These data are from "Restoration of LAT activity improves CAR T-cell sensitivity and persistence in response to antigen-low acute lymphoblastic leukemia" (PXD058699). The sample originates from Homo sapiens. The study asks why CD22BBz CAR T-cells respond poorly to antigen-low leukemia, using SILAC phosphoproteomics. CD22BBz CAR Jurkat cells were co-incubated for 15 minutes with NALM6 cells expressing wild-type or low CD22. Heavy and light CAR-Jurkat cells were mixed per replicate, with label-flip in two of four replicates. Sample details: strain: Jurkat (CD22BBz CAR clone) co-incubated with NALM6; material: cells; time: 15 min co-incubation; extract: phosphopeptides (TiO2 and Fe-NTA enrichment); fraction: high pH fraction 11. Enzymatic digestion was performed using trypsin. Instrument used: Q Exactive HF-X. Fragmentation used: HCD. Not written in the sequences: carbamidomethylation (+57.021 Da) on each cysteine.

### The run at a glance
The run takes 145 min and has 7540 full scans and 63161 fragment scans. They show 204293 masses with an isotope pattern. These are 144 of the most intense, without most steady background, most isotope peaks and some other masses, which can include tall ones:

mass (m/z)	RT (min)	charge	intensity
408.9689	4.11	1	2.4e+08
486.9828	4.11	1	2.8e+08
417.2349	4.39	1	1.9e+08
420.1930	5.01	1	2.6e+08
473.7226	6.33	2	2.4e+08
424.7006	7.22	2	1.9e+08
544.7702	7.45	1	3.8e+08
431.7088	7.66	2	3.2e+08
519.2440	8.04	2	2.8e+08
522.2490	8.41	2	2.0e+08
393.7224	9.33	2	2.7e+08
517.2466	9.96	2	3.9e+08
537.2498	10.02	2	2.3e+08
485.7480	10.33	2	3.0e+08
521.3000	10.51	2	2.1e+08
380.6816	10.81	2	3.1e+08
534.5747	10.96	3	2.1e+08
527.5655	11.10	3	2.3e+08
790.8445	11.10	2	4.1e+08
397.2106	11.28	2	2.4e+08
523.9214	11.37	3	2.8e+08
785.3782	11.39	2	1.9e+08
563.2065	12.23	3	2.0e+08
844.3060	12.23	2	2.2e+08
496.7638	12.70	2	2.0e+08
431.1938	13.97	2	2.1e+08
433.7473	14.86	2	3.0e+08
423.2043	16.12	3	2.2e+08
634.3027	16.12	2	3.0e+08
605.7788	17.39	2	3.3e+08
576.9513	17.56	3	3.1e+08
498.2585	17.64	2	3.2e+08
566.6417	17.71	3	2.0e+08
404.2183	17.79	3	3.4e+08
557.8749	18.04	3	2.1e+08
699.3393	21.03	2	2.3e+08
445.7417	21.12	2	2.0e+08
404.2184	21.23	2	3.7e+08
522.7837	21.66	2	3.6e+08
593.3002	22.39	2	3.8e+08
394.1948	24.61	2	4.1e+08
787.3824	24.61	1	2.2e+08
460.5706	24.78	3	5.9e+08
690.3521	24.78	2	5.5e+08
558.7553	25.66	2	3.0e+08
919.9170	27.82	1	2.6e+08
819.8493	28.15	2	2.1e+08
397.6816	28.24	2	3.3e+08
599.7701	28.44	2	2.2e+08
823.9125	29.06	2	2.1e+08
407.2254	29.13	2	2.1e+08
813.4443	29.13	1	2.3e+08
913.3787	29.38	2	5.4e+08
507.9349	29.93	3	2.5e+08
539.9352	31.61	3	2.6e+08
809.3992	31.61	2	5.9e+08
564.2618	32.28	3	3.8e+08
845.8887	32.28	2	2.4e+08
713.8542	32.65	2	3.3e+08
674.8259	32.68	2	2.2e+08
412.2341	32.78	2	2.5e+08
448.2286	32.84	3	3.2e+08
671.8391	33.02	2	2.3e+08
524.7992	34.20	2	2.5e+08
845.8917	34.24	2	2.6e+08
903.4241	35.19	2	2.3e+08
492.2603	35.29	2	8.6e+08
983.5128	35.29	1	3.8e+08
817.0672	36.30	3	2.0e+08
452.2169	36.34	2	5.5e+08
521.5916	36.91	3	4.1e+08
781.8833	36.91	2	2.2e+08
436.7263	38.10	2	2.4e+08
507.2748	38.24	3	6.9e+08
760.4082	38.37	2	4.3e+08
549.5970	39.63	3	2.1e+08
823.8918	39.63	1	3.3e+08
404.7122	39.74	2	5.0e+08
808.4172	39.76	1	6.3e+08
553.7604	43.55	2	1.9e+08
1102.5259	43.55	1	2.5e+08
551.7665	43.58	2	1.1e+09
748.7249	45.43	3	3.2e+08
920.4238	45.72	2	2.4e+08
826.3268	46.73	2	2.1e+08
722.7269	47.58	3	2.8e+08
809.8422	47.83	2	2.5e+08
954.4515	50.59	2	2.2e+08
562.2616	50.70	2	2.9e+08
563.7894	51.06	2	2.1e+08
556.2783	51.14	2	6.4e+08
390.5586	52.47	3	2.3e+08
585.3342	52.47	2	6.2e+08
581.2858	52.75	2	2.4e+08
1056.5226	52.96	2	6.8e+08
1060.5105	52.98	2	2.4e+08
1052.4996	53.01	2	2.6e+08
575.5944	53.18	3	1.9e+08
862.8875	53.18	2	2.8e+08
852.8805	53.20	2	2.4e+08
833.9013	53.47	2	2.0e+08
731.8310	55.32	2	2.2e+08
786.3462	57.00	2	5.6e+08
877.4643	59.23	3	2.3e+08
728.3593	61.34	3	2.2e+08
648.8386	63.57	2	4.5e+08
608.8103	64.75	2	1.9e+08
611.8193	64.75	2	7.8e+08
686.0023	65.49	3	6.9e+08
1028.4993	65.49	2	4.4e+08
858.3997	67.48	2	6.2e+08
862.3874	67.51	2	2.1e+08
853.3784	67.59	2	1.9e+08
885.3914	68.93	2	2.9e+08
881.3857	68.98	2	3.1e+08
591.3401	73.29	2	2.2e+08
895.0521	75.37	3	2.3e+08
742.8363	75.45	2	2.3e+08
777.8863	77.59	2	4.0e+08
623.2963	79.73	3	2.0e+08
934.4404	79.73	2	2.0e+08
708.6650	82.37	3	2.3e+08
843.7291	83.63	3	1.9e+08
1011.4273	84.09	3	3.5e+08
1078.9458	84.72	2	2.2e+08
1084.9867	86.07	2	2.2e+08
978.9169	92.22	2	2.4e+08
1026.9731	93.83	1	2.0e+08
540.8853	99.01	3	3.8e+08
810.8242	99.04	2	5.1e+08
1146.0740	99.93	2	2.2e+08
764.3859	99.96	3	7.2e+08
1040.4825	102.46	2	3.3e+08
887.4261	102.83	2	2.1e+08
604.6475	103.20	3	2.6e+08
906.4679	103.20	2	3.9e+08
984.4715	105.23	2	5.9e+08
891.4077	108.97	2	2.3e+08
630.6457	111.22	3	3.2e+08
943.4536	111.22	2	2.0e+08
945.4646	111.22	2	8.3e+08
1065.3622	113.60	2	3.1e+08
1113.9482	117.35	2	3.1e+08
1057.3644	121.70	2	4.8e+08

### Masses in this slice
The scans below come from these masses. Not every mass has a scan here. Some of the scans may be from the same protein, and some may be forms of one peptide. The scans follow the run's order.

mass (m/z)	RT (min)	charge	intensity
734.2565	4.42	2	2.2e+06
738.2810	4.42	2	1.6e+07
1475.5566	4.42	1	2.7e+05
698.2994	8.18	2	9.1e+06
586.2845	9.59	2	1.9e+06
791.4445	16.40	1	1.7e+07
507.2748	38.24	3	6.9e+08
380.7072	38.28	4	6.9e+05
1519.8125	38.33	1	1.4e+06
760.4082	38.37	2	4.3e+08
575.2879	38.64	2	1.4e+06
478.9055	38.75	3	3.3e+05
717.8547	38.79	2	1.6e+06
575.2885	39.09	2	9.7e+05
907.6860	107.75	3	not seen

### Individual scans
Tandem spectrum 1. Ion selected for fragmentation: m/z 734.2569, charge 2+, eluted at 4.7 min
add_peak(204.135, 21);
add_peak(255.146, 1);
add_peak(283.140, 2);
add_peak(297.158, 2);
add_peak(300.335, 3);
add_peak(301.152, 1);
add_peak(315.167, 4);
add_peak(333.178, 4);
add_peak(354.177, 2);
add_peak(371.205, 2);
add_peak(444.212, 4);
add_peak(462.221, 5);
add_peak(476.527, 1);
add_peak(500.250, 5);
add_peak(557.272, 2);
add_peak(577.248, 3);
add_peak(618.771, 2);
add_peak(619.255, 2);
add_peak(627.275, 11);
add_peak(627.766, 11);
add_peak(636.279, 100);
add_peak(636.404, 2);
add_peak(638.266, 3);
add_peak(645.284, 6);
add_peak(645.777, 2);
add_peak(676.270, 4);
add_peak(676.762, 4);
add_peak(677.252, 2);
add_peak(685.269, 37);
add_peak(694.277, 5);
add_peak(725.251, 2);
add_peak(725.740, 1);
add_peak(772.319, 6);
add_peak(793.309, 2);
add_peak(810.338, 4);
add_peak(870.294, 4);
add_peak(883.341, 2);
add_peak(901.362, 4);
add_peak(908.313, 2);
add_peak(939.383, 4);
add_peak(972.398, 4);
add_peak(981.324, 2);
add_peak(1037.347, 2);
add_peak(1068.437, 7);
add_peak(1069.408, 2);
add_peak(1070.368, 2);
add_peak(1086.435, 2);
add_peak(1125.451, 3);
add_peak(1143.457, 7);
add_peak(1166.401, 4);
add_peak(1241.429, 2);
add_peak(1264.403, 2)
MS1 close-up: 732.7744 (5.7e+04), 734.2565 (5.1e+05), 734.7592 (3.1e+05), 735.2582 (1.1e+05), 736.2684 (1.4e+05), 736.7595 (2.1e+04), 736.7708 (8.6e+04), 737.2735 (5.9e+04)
Interpreted peaks: y2 (204.135) | y3 (333.178) | y4 (462.221) | y5 (577.248) | b4 (371.205) | b5 (500.250) | b6 (557.272) | y3-H2O (315.167) | y4-H2O (444.212) | y8-H3PO4 (870.294) | y10-H3PO4 (1070.368) | y12-H3PO4 (1241.429) | b3-NH3 (283.140) | b4-NH3 (354.177) | b9-H3PO4 (908.313) | b11-H3PO4 (1166.401) | parent-H3PO4^2 (685.269) | parent-H2O^2 (725.251) | parent-NH3^2 (725.740)
Top candidate: KGNAEGS[Phospho]S[Phospho]DEEGK
Estimated confidence: confident, 99%
Other candidates: -
Source protein: Hepatoma-derived growth factor (HDGF, P51858)

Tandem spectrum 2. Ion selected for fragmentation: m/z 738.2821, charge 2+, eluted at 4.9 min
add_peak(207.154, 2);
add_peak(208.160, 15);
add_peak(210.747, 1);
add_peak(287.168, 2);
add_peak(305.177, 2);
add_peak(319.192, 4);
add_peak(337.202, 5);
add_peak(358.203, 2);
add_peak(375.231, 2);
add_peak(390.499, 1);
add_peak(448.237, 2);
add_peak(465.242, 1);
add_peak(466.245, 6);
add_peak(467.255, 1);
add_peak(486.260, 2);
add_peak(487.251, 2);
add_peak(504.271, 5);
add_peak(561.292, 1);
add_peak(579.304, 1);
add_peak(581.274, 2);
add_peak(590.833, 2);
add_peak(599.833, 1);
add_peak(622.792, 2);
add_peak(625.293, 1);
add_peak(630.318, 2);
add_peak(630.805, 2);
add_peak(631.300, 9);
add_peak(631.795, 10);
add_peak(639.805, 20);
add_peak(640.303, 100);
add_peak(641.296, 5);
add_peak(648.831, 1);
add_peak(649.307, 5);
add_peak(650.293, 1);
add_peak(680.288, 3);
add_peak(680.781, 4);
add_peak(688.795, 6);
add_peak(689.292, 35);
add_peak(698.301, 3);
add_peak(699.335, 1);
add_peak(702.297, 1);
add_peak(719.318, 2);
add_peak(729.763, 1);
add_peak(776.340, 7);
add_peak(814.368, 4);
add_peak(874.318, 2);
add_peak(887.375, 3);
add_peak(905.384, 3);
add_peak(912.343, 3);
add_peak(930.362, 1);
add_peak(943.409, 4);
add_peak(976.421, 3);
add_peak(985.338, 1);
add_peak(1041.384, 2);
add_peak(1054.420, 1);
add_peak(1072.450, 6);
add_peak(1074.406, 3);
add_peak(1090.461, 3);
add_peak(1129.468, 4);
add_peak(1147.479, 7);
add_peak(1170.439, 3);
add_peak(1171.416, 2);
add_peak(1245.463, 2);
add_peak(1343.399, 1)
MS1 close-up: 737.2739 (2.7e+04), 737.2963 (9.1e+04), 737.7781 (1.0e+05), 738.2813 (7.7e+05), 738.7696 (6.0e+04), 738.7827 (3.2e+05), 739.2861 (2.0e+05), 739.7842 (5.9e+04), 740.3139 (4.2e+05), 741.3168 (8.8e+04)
Interpreted peaks: y2 (208.160) | y3 (337.202) | y4 (466.245) | y5 (581.274) | b4 (375.231) | b5 (504.271) | b6 (561.292) | y3-H2O (319.192) | y4-H2O (448.237) | y6-H3PO4 (650.293) | y8-H3PO4 (874.318) | y10-H3PO4 (1074.406) | y12-H3PO4 (1245.463) | b3-NH3 (287.168) | b4-NH3 (358.203) | b5-H2O (486.260) | b5-NH3 (487.251) | b7-H3PO4 (630.318) | b9-H3PO4 (912.343) | b10-H3PO4 (1041.384) | b11-H3PO4 (1170.439) | parent-H3PO4^2 (689.292) | parent-NH3^2 (729.763)
Top candidate: K[Label:2H(4)]GNAEGS[Phospho]S[Phospho]DEEGK[Label:2H(4)]
Estimated confidence: confident, 99%
Other candidates: -
Source protein: Hepatoma-derived growth factor (HDGF, P51858)

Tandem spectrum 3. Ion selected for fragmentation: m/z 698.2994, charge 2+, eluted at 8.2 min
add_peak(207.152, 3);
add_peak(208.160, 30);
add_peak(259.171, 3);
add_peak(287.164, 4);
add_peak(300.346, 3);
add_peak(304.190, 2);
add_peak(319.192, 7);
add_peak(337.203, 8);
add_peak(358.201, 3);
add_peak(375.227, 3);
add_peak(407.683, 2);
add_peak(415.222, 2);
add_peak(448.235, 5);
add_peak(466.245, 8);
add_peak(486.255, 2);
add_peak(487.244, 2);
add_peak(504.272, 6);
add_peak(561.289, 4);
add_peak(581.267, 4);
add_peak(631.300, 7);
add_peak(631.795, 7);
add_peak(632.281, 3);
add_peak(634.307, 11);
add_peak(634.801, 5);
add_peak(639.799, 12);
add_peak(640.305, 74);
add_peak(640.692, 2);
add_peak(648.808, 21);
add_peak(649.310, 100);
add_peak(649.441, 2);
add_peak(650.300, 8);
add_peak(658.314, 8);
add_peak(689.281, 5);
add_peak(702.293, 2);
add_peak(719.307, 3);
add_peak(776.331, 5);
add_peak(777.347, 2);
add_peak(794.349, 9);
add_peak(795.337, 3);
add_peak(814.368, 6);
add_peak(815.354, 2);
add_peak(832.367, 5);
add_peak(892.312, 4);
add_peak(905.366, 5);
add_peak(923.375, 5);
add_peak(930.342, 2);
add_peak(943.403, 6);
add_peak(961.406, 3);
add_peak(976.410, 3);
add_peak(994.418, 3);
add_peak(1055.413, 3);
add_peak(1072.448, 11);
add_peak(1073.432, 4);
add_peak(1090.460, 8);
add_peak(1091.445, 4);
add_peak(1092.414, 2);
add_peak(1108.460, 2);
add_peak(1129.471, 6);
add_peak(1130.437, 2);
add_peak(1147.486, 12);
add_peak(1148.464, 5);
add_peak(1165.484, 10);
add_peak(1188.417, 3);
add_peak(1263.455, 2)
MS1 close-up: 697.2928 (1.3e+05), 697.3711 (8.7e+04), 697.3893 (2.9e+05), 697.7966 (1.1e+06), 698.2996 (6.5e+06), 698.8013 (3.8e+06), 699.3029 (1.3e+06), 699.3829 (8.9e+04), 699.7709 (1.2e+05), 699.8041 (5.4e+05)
Compared with scan 2, the neutral mass is about 79.97 Da lighter. The peaks in common include scan 2's b4, b5, b6, y2, y3, y4 and y5.
Interpreted peaks: y2 (208.160) | y3 (337.203) | y4 (466.245) | y5 (581.267) | y8 (892.312) | y10 (1092.414) | y12 (1263.455) | b3 (304.190) | b4 (375.227) | b5 (504.272) | b6 (561.289) | b9 (930.342) | b11 (1188.417) | y3-H2O (319.192) | y4-H2O (448.235) | y6-H3PO4 (650.300) | y8-H3PO4 (794.349) | y9-H3PO4 (923.375) | y10-H3PO4 (994.418) | y11-H3PO4 (1108.460) | y12-H3PO4 (1165.484) | b3-NH3 (287.164) | b4-NH3 (358.201) | b5-H2O (486.255) | b5-NH3 (487.244) | b7-NH3 (631.300) | b9-H3PO4 (832.367) | b10-H3PO4 (961.406) | b11-H3PO4 (1090.460) | b12-H3PO4 (1147.486) | parent-H3PO4^2 (649.310) | parent-H2O^2 (689.281)
Top candidate: K[Label:2H(4)]GNAEGSS[Phospho]DEEGK[Label:2H(4)]
Estimated confidence: leaning, 65%
Other candidates: K[Label:2H(4)]GNAEGS[Phospho]SDEEGK[Label:2H(4)] (doubtful, 30%)
Source protein: Hepatoma-derived growth factor (HDGF, P51858)

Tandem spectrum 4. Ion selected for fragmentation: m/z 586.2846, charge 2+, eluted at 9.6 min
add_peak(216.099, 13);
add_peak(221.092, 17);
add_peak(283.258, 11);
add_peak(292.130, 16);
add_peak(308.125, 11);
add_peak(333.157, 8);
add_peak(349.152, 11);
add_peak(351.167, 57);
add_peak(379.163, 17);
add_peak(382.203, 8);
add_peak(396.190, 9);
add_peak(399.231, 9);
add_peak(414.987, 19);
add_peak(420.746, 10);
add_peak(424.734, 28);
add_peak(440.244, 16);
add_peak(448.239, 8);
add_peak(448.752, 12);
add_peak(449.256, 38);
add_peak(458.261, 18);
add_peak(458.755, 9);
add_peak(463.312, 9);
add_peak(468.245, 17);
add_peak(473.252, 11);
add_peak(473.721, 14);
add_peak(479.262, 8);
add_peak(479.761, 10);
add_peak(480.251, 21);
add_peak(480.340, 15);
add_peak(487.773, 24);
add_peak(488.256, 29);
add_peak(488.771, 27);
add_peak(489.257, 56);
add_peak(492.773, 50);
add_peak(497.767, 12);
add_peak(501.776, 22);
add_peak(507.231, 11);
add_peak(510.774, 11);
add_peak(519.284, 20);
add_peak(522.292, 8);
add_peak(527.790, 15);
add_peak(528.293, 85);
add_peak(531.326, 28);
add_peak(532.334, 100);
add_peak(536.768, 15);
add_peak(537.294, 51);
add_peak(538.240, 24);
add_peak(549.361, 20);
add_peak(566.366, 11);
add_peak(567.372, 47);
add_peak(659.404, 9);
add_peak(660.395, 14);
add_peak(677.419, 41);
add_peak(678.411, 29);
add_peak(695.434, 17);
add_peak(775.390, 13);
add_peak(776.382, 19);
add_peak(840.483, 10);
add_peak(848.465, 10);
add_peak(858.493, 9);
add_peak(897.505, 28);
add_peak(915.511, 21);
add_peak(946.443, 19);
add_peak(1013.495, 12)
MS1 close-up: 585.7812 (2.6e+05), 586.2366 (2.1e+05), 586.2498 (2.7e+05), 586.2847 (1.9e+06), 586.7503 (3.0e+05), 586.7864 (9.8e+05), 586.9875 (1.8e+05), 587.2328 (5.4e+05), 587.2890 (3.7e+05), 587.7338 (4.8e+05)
Interpreted peaks: y2 (283.258) | y8 (1013.495) | b3 (216.099) | b4 (379.163) | y4-H3PO4 (480.340) | y5-H3PO4 (567.372) | y6-H3PO4 (695.434) | y6-H2O (775.390) | y6-NH3 (776.382) | y7-H3PO4 (858.493) | y8-H3PO4 (915.511) | y8-H3PO4^2 (458.261) | y9-H3PO4^2 (501.776) | a4 (351.167) | parent-H3PO4^2 (537.294) | int SGY (308.125) | int GYQ (349.152)
Top candidate: ASGYQSS[Phospho]QK[Label:2H(4)]K[Label:2H(4)]
Estimated confidence: fairly confident, 95%
Other candidates: -
Source protein: Hepatoma-derived growth factor (HDGF, P51858)

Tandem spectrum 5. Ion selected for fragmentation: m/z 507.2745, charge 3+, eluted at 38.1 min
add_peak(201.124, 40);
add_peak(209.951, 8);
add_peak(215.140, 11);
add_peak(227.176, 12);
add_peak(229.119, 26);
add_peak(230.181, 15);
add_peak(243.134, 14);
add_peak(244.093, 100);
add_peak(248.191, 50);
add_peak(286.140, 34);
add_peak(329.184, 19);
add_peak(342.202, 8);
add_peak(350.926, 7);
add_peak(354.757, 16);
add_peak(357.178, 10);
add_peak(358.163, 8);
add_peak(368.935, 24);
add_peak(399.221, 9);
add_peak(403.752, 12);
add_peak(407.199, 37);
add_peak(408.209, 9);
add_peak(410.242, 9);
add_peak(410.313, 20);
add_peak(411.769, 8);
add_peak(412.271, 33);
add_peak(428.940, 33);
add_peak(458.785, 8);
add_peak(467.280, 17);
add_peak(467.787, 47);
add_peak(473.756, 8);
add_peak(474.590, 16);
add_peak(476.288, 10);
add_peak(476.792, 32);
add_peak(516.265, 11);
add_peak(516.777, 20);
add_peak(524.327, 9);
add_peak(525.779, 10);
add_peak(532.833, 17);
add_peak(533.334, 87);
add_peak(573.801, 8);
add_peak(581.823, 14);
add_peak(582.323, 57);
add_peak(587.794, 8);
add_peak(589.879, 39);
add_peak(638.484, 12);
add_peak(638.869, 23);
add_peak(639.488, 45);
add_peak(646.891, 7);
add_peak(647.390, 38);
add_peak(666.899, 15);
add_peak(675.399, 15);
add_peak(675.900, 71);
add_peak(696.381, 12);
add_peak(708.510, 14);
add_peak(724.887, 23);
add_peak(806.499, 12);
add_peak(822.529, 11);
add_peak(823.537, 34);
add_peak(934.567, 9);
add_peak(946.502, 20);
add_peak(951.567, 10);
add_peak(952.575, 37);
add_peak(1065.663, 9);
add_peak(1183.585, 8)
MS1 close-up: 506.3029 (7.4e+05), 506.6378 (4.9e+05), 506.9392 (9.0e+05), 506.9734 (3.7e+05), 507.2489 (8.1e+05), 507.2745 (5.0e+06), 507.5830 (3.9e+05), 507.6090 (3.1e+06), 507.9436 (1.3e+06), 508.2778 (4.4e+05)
Interpreted peaks: y2 (248.191) | y3 (410.313) | y5 (639.488) | y6^2 (403.752) | y8^2 (525.779) | y9^2 (582.323) | y10^2 (638.869) | y11^2 (696.381) | y12^2 (724.887) | b3 (244.093) | b4 (357.178) | y2-H2O (230.181) | y6-H3PO4 (708.510) | y6-H3PO4^2 (354.757) | y7-H3PO4 (823.537) | y7-H3PO4^2 (412.271) | y8-H3PO4 (952.575) | y8-H3PO4^2 (476.792) | y8-H2O^2 (516.777) | y9-H3PO4 (1065.663) | y9-H3PO4^2 (533.334) | y9-NH3^2 (573.801) | y10-H3PO4^2 (589.879) | y11-H3PO4^2 (647.390) | y12-H3PO4^2 (675.900) | a4 (329.184) | int DL-CO (201.124) | int LE-CO (215.140) | int LL (227.176) | int DL (229.119) | int LE (243.134) | int GDL (286.140) | int DLL (342.202) | int LED (358.163)
Top candidate: AGDLLEDS[Phospho]PK[Label:2H(4)]R[Label:13C(6)]PK[Label:2H(4)]
Estimated confidence: confident, 99%
Other candidates: -
Source protein: Hepatoma-derived growth factor (HDGF, P51858)

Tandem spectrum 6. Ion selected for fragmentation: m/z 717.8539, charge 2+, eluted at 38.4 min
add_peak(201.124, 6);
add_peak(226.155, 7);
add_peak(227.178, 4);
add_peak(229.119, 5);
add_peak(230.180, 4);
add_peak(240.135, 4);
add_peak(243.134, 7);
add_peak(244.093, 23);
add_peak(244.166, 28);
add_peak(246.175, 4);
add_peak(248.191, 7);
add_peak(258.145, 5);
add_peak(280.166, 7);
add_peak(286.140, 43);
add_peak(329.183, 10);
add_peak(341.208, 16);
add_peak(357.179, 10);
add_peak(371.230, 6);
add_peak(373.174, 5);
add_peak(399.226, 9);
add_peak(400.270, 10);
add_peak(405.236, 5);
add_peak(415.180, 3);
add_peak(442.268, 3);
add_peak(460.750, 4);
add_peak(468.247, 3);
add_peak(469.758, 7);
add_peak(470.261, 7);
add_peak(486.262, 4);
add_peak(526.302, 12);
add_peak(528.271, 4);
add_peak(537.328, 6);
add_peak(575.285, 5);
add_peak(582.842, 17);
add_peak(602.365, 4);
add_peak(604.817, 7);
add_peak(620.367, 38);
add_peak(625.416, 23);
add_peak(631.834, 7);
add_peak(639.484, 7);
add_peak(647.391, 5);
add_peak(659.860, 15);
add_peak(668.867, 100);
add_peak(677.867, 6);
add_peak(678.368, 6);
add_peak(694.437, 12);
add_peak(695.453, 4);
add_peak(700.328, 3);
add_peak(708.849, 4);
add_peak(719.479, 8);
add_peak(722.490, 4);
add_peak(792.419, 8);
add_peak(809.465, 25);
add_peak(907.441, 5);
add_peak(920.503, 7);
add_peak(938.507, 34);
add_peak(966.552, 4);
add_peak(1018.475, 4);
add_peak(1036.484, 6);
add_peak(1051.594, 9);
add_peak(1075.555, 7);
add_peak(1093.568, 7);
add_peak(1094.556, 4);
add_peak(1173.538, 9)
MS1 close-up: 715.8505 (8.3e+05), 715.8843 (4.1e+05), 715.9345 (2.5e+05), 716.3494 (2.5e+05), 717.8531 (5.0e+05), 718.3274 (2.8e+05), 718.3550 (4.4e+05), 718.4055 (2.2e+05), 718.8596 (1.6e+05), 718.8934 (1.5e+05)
Interpreted peaks: y2 (244.166) | y3 (400.270) | y5 (625.416) | y6 (792.419) | y7 (907.441) | y8 (1036.484) | y9^2 (575.285) | y10^2 (631.834) | b3 (286.140) | b4 (399.226) | b5 (528.271) | y2-H2O (226.155) | y6-H3PO4 (694.437) | y7-H3PO4 (809.465) | y7-H3PO4^2 (405.236) | y8-H3PO4 (938.507) | y8-H2O (1018.475) | y8-H3PO4^2 (469.758) | y9-H3PO4 (1051.594) | y9-H3PO4^2 (526.302) | y10-H3PO4^2 (582.842) | b10-H3PO4 (1093.568) | b10-H2O (1173.538) | a3 (258.145) | a4 (371.230) | parent-H3PO4^2 (668.867) | parent-H2O^2 (708.849) | int DL-CO (201.124) | int LL (227.178) | int DL (229.119) | int LE (243.134) | y8-H3PO4^2 13C (470.261)
Top candidate: GDLLEDS[Phospho]PKRPK
Estimated confidence: confident, 99%
Other candidates: -
Source protein: Hepatoma-derived growth factor (HDGF, P51858)

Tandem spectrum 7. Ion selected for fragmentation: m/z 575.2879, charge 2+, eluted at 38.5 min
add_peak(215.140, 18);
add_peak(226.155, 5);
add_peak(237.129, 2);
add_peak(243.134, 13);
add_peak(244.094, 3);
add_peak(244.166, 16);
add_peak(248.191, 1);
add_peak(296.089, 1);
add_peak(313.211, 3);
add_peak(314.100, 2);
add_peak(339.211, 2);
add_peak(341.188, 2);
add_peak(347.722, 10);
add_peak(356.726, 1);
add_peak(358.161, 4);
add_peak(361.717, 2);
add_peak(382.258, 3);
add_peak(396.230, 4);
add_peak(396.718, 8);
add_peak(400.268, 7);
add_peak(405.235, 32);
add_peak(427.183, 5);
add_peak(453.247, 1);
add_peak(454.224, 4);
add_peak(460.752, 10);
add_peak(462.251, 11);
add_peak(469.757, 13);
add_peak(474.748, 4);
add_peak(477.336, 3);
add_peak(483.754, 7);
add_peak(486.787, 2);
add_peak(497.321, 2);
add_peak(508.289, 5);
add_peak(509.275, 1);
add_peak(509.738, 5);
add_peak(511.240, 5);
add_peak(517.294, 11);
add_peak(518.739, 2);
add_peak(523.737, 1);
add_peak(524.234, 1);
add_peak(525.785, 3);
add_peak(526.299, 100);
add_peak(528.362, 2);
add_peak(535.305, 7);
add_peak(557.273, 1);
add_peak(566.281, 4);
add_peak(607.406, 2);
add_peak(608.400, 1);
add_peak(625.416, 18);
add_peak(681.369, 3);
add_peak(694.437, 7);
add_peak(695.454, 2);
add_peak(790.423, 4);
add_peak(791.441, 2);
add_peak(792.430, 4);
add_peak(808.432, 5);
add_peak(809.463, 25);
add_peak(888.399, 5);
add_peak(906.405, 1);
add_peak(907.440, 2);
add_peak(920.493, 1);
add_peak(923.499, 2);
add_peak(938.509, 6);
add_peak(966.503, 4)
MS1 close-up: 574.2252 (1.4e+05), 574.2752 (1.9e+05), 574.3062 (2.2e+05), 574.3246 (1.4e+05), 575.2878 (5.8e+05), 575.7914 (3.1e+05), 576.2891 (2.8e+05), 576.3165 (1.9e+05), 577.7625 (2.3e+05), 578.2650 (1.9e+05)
Compared with scan 6, this peptide measures about 285.13 Da lighter. Shared peaks include scan 6's y2, y3, y5 and y7. Shifted by that mass: that scan's b5 to 243.134 (b2 here).
Interpreted peaks: y2 (244.166) | y3 (400.268) | y4 (528.362) | y5 (625.416) | y5^2 (313.211) | y7 (907.440) | y7^2 (454.224) | b2 (243.134) | b3 (358.161) | b7 (906.405) | y2-H2O (226.155) | y3-H2O (382.258) | y6-H3PO4 (694.437) | y6-H3PO4^2 (347.722) | y7-H3PO4 (809.463) | y7-H3PO4^2 (405.235) | y8-H3PO4 (938.509) | y8-H3PO4^2 (469.757) | y8-H2O^2 (509.738) | b4-H3PO4 (427.183) | b5-H3PO4 (524.234) | b7-H3PO4 (808.432) | b7-H2O (888.399) | b8-H3PO4^2 (453.247) | a2 (215.140) | parent-H3PO4^2 (526.299) | parent-H2O^2 (566.281)
Top candidate: LEDS[Phospho]PKRPK
Estimated confidence: confident, 99%
Other candidates: -
Source protein: Hepatoma-derived growth factor (HDGF, P51858)

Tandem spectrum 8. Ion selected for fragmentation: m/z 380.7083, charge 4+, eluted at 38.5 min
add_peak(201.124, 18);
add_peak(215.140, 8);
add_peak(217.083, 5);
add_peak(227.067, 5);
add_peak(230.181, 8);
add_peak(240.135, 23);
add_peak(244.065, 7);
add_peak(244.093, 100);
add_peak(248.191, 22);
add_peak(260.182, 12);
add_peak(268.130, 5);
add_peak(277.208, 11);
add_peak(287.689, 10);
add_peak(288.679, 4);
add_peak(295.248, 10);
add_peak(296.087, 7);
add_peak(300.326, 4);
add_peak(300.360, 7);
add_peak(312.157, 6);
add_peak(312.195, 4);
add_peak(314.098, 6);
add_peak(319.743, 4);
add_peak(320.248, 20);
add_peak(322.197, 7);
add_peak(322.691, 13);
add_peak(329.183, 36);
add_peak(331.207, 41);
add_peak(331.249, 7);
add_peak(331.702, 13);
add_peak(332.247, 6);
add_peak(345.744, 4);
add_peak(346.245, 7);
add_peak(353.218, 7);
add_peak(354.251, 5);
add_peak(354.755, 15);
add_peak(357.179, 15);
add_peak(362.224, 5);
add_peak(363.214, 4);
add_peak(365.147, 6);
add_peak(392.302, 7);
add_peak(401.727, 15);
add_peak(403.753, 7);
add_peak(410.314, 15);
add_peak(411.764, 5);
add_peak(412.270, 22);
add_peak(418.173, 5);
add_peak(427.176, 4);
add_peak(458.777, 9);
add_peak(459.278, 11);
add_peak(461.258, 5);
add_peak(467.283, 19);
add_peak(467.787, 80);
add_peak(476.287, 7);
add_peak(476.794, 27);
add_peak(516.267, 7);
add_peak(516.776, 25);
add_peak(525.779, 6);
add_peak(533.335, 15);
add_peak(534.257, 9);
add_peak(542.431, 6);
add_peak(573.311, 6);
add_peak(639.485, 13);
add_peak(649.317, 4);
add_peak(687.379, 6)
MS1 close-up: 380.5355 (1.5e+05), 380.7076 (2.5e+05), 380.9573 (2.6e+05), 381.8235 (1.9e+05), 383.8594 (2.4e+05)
Same neutral mass as scan 5, at another charge and at about the same time. Recurring here: that scan's b3, b4, y2, y3, y5, y6^2 and y8^2.
Interpreted peaks: y2 (248.191) | y3 (410.314) | y4 (542.431) | y5 (639.485) | y5^2 (320.248) | y6^2 (403.753) | y7^2 (461.258) | y8^2 (525.779) | b3 (244.093) | b4 (357.179) | y2-H2O (230.181) | y3-H2O (392.302) | y6-H3PO4^2 (354.755) | y7-H3PO4^2 (412.270) | y8-H3PO4^2 (476.794) | y8-H2O^2 (516.776) | y9-H3PO4^2 (533.335) | y9-H2O^2 (573.311) | y11-H2O^2 (687.379) | a4 (329.183)
Top candidate: AGDLLEDS[Phospho]PK[Label:2H(4)]R[Label:13C(6)]PK[Label:2H(4)]
Estimated confidence: confident, 99%
Other candidates: -
Source protein: Hepatoma-derived growth factor (HDGF, P51858)

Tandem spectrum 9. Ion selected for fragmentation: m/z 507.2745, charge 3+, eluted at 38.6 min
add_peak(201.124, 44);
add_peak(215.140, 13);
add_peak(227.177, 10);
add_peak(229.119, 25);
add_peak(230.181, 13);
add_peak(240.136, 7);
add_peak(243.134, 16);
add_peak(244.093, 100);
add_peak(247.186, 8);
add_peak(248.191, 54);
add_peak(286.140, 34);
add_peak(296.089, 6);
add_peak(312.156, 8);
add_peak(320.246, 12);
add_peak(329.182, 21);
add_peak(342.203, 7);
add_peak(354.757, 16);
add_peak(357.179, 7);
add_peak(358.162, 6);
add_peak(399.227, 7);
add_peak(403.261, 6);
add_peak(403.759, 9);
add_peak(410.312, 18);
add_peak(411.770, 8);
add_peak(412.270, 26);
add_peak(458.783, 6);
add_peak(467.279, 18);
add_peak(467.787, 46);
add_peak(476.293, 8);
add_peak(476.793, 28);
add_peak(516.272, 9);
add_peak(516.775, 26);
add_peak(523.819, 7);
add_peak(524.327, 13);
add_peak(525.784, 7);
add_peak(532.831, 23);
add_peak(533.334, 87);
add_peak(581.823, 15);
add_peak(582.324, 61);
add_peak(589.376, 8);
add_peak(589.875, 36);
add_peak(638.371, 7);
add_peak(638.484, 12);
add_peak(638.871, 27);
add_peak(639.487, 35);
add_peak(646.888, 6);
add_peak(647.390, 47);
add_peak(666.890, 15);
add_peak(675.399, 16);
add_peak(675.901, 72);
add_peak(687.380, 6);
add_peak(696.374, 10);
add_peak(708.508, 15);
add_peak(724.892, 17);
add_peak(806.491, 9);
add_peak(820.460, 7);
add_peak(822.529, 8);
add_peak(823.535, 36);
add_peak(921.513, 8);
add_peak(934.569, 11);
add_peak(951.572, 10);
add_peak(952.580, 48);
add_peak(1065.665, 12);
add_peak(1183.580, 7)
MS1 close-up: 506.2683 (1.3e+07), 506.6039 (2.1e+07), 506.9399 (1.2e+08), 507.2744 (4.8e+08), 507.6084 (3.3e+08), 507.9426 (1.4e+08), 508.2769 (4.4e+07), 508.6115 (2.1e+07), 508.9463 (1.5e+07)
Same precursor as scan 5 and at about the same time. Recurring here: that scan's y2, y3, y5, y8^2, y9^2, y10^2, y11^2 and y12^2.
Interpreted peaks: y2 (248.191) | y3 (410.312) | y5 (639.487) | y5^2 (320.246) | y6 (806.491) | y7 (921.513) | y8^2 (525.784) | y9^2 (582.324) | y10^2 (638.871) | y11^2 (696.374) | y12^2 (724.892) | b3 (244.093) | b4 (357.179) | y2-H2O (230.181) | y6-H3PO4 (708.508) | y6-H3PO4^2 (354.757) | y7-H3PO4 (823.535) | y7-H3PO4^2 (412.270) | y8-H3PO4 (952.580) | y8-H3PO4^2 (476.793) | y8-H2O^2 (516.775) | y9-H3PO4 (1065.665) | y9-H3PO4^2 (533.334) | y10-H3PO4^2 (589.875) | y11-H3PO4^2 (647.390) | y11-H2O^2 (687.380) | y12-H3PO4^2 (675.901) | a4 (329.182) | int DL-CO (201.124) | int LE-CO (215.140) | int LL (227.177) | int DL (229.119) | int LE (243.134) | int GDL (286.140) | int DLL (342.203) | int LED (358.162) | int GDLL (399.227)
Top candidate: AGDLLEDS[Phospho]PK[Label:2H(4)]R[Label:13C(6)]PK[Label:2H(4)]
Estimated confidence: confident, 99%
Other candidates: -
Source protein: Hepatoma-derived growth factor (HDGF, P51858)

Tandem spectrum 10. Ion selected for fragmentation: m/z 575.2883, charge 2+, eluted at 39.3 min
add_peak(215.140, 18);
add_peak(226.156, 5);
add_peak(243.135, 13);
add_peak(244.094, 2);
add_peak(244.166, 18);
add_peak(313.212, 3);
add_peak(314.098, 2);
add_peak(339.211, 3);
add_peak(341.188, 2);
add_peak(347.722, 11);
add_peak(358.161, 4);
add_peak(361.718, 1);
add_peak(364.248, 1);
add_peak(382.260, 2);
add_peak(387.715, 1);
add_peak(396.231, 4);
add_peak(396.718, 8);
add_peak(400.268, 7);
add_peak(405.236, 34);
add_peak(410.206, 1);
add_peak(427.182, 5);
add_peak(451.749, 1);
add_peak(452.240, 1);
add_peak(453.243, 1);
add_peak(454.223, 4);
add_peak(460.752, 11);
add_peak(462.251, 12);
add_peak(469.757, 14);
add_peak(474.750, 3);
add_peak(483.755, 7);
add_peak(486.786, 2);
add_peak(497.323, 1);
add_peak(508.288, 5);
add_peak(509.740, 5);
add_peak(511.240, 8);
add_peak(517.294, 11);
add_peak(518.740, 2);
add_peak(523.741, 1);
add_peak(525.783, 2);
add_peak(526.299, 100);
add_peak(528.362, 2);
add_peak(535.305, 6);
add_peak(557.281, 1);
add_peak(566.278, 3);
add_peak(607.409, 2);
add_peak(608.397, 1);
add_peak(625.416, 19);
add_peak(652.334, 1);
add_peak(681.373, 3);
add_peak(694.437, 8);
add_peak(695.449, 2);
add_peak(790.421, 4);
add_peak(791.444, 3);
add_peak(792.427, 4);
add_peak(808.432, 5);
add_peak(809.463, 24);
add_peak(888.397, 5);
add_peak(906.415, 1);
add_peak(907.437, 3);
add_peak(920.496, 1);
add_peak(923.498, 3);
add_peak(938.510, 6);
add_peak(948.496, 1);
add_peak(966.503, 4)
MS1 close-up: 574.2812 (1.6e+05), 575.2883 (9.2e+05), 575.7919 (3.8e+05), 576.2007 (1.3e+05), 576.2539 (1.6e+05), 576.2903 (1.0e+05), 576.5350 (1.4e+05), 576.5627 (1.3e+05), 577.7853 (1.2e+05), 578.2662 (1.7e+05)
Same precursor as scan 7. Shared peaks include scan 7's b7, y2, y3, y4, y5, y5^2, y7 and y7^2.
Interpreted peaks: y2 (244.166) | y3 (400.268) | y4 (528.362) | y5 (625.416) | y5^2 (313.212) | y7 (907.437) | y7^2 (454.223) | y8^2 (518.740) | b2 (243.135) | b3 (358.161) | b7 (906.415) | y2-H2O (226.156) | y6-H3PO4 (694.437) | y6-H3PO4^2 (347.722) | y7-H3PO4 (809.463) | y7-H3PO4^2 (405.236) | y8-H3PO4 (938.510) | y8-H3PO4^2 (469.757) | y8-H2O^2 (509.740) | b4-H3PO4 (427.182) | b6-H3PO4 (652.334) | b7-H3PO4 (808.432) | b7-H2O (888.397) | b8-H3PO4^2 (453.243) | a2 (215.140) | parent-H3PO4^2 (526.299) | parent-H2O^2 (566.278)
Top candidate: LEDS[Phospho]PKRPK
Estimated confidence: confident, 99%
Other candidates: -
Source protein: Hepatoma-derived growth factor (HDGF, P51858)

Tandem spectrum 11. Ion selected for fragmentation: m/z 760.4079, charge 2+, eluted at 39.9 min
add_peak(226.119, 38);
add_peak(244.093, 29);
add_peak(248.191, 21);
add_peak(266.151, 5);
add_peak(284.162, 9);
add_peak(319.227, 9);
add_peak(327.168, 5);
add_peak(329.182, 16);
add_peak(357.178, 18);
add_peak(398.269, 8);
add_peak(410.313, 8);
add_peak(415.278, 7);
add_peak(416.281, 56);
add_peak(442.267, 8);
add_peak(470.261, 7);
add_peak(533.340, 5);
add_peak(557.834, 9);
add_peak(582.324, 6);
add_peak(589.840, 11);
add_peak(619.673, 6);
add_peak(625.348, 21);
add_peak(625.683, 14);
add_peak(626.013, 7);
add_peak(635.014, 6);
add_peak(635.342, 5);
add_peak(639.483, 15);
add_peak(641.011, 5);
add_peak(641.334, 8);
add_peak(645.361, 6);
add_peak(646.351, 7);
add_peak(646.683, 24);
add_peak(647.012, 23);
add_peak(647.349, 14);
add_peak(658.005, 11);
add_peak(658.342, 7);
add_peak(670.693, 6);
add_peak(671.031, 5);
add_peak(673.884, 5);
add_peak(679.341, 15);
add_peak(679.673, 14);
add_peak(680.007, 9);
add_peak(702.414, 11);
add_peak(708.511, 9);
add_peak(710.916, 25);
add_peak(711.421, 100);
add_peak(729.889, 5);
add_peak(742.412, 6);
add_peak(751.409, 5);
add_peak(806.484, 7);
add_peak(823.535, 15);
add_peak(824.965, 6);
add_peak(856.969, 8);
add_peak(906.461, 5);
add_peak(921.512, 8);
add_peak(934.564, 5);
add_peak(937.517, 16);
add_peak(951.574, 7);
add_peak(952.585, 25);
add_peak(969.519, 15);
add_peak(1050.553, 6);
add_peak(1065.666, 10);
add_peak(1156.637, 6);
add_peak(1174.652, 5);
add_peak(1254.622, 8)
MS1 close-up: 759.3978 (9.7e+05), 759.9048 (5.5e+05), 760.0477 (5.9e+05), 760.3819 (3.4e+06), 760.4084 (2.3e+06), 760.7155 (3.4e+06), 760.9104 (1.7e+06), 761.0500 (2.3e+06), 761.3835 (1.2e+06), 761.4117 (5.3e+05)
Same neutral mass as scan 5, at another charge, but 2 min later. The peaks in common include that scan's b3, b4, y2, y3, y5 and y9^2.
Interpreted peaks: y2 (248.191) | y3 (410.313) | y5 (639.483) | y6 (806.484) | y7 (921.512) | y8 (1050.553) | y9^2 (582.324) | b3 (244.093) | b4 (357.178) | b5 (470.261) | y6-H3PO4 (708.511) | y7-H3PO4 (823.535) | y8-H3PO4 (952.585) | y9-H3PO4 (1065.666) | y9-H3PO4^2 (533.340) | b11-H3PO4 (1174.652) | b11-H2O (1254.622) | a4 (329.182) | a5 (442.267) | parent-H3PO4^2 (711.421) | parent-H2O^2 (751.409)
Top candidate: AGDLLEDS[Phospho]PK[Label:2H(4)]R[Label:13C(6)]PK[Label:2H(4)]
Estimated confidence: confident, 99%
Other candidates: -
Source protein: Hepatoma-derived growth factor (HDGF, P51858)

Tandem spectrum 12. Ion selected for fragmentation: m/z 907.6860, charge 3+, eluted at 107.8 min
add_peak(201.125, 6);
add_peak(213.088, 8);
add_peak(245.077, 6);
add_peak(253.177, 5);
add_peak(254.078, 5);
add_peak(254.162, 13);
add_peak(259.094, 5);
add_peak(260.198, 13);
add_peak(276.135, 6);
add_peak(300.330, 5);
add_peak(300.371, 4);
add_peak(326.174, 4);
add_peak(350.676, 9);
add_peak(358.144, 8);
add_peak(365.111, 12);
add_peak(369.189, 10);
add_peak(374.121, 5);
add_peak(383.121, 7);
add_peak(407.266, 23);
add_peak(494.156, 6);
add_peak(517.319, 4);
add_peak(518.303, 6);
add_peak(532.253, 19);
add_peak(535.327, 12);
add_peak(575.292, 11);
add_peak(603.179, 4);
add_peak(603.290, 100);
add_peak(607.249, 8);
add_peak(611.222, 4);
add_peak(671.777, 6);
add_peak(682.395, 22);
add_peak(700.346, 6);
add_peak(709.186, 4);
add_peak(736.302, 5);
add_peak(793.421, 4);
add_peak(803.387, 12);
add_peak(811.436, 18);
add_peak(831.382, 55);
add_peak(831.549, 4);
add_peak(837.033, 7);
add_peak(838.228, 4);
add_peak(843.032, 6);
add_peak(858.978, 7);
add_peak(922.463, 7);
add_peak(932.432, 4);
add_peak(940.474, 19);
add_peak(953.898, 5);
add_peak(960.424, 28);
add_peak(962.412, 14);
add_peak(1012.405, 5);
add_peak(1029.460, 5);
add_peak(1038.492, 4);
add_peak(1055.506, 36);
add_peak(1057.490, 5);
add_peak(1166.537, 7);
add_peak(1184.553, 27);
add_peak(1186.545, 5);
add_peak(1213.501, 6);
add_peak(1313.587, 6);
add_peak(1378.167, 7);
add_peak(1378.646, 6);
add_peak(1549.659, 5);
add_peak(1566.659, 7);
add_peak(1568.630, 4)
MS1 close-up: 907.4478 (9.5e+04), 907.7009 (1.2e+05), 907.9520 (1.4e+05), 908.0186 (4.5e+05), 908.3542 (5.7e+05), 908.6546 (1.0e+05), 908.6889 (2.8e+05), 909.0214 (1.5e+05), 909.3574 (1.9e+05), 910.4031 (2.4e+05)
Interpreted peaks: no assignments
Top candidate: unknown

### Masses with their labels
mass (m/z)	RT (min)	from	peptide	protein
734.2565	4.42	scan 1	KGNAEGS[Phospho]S[Phospho]DEEGK	HDGF
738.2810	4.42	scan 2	K[Label:2H(4)]GNAEGS[Phospho]S[Phospho]DEEGK[Label:2H(4)]	HDGF
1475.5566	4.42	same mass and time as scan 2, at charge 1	K[Label:2H(4)]GNAEGS[Phospho]S[Phospho]DEEGK[Label:2H(4)]	HDGF
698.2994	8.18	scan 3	K[Label:2H(4)]GNAEGSS[Phospho]DEEGK[Label:2H(4)] (site uncertain)	HDGF
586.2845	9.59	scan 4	ASGYQSS[Phospho]QK[Label:2H(4)]K[Label:2H(4)]	HDGF
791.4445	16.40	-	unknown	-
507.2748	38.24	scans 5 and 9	AGDLLEDS[Phospho]PK[Label:2H(4)]R[Label:13C(6)]PK[Label:2H(4)]	HDGF
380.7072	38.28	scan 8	AGDLLEDS[Phospho]PK[Label:2H(4)]R[Label:13C(6)]PK[Label:2H(4)]	HDGF
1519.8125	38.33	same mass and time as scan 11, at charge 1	AGDLLEDS[Phospho]PK[Label:2H(4)]R[Label:13C(6)]PK[Label:2H(4)]	HDGF
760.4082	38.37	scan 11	AGDLLEDS[Phospho]PK[Label:2H(4)]R[Label:13C(6)]PK[Label:2H(4)]	HDGF
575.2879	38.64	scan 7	LEDS[Phospho]PKRPK	HDGF
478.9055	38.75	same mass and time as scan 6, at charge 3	GDLLEDS[Phospho]PKRPK	HDGF
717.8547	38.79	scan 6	GDLLEDS[Phospho]PKRPK	HDGF
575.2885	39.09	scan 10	LEDS[Phospho]PKRPK	HDGF
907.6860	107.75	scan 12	unknown	-

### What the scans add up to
- Scans 1, 2, 3, 4, 5, 6, 7, 8, 9, 10 and 11: 5 peptides of Hepatoma-derived growth factor (HDGF, P51858). These scans cover residues 97-106, 126-138 and 158-170 of its 240 residues.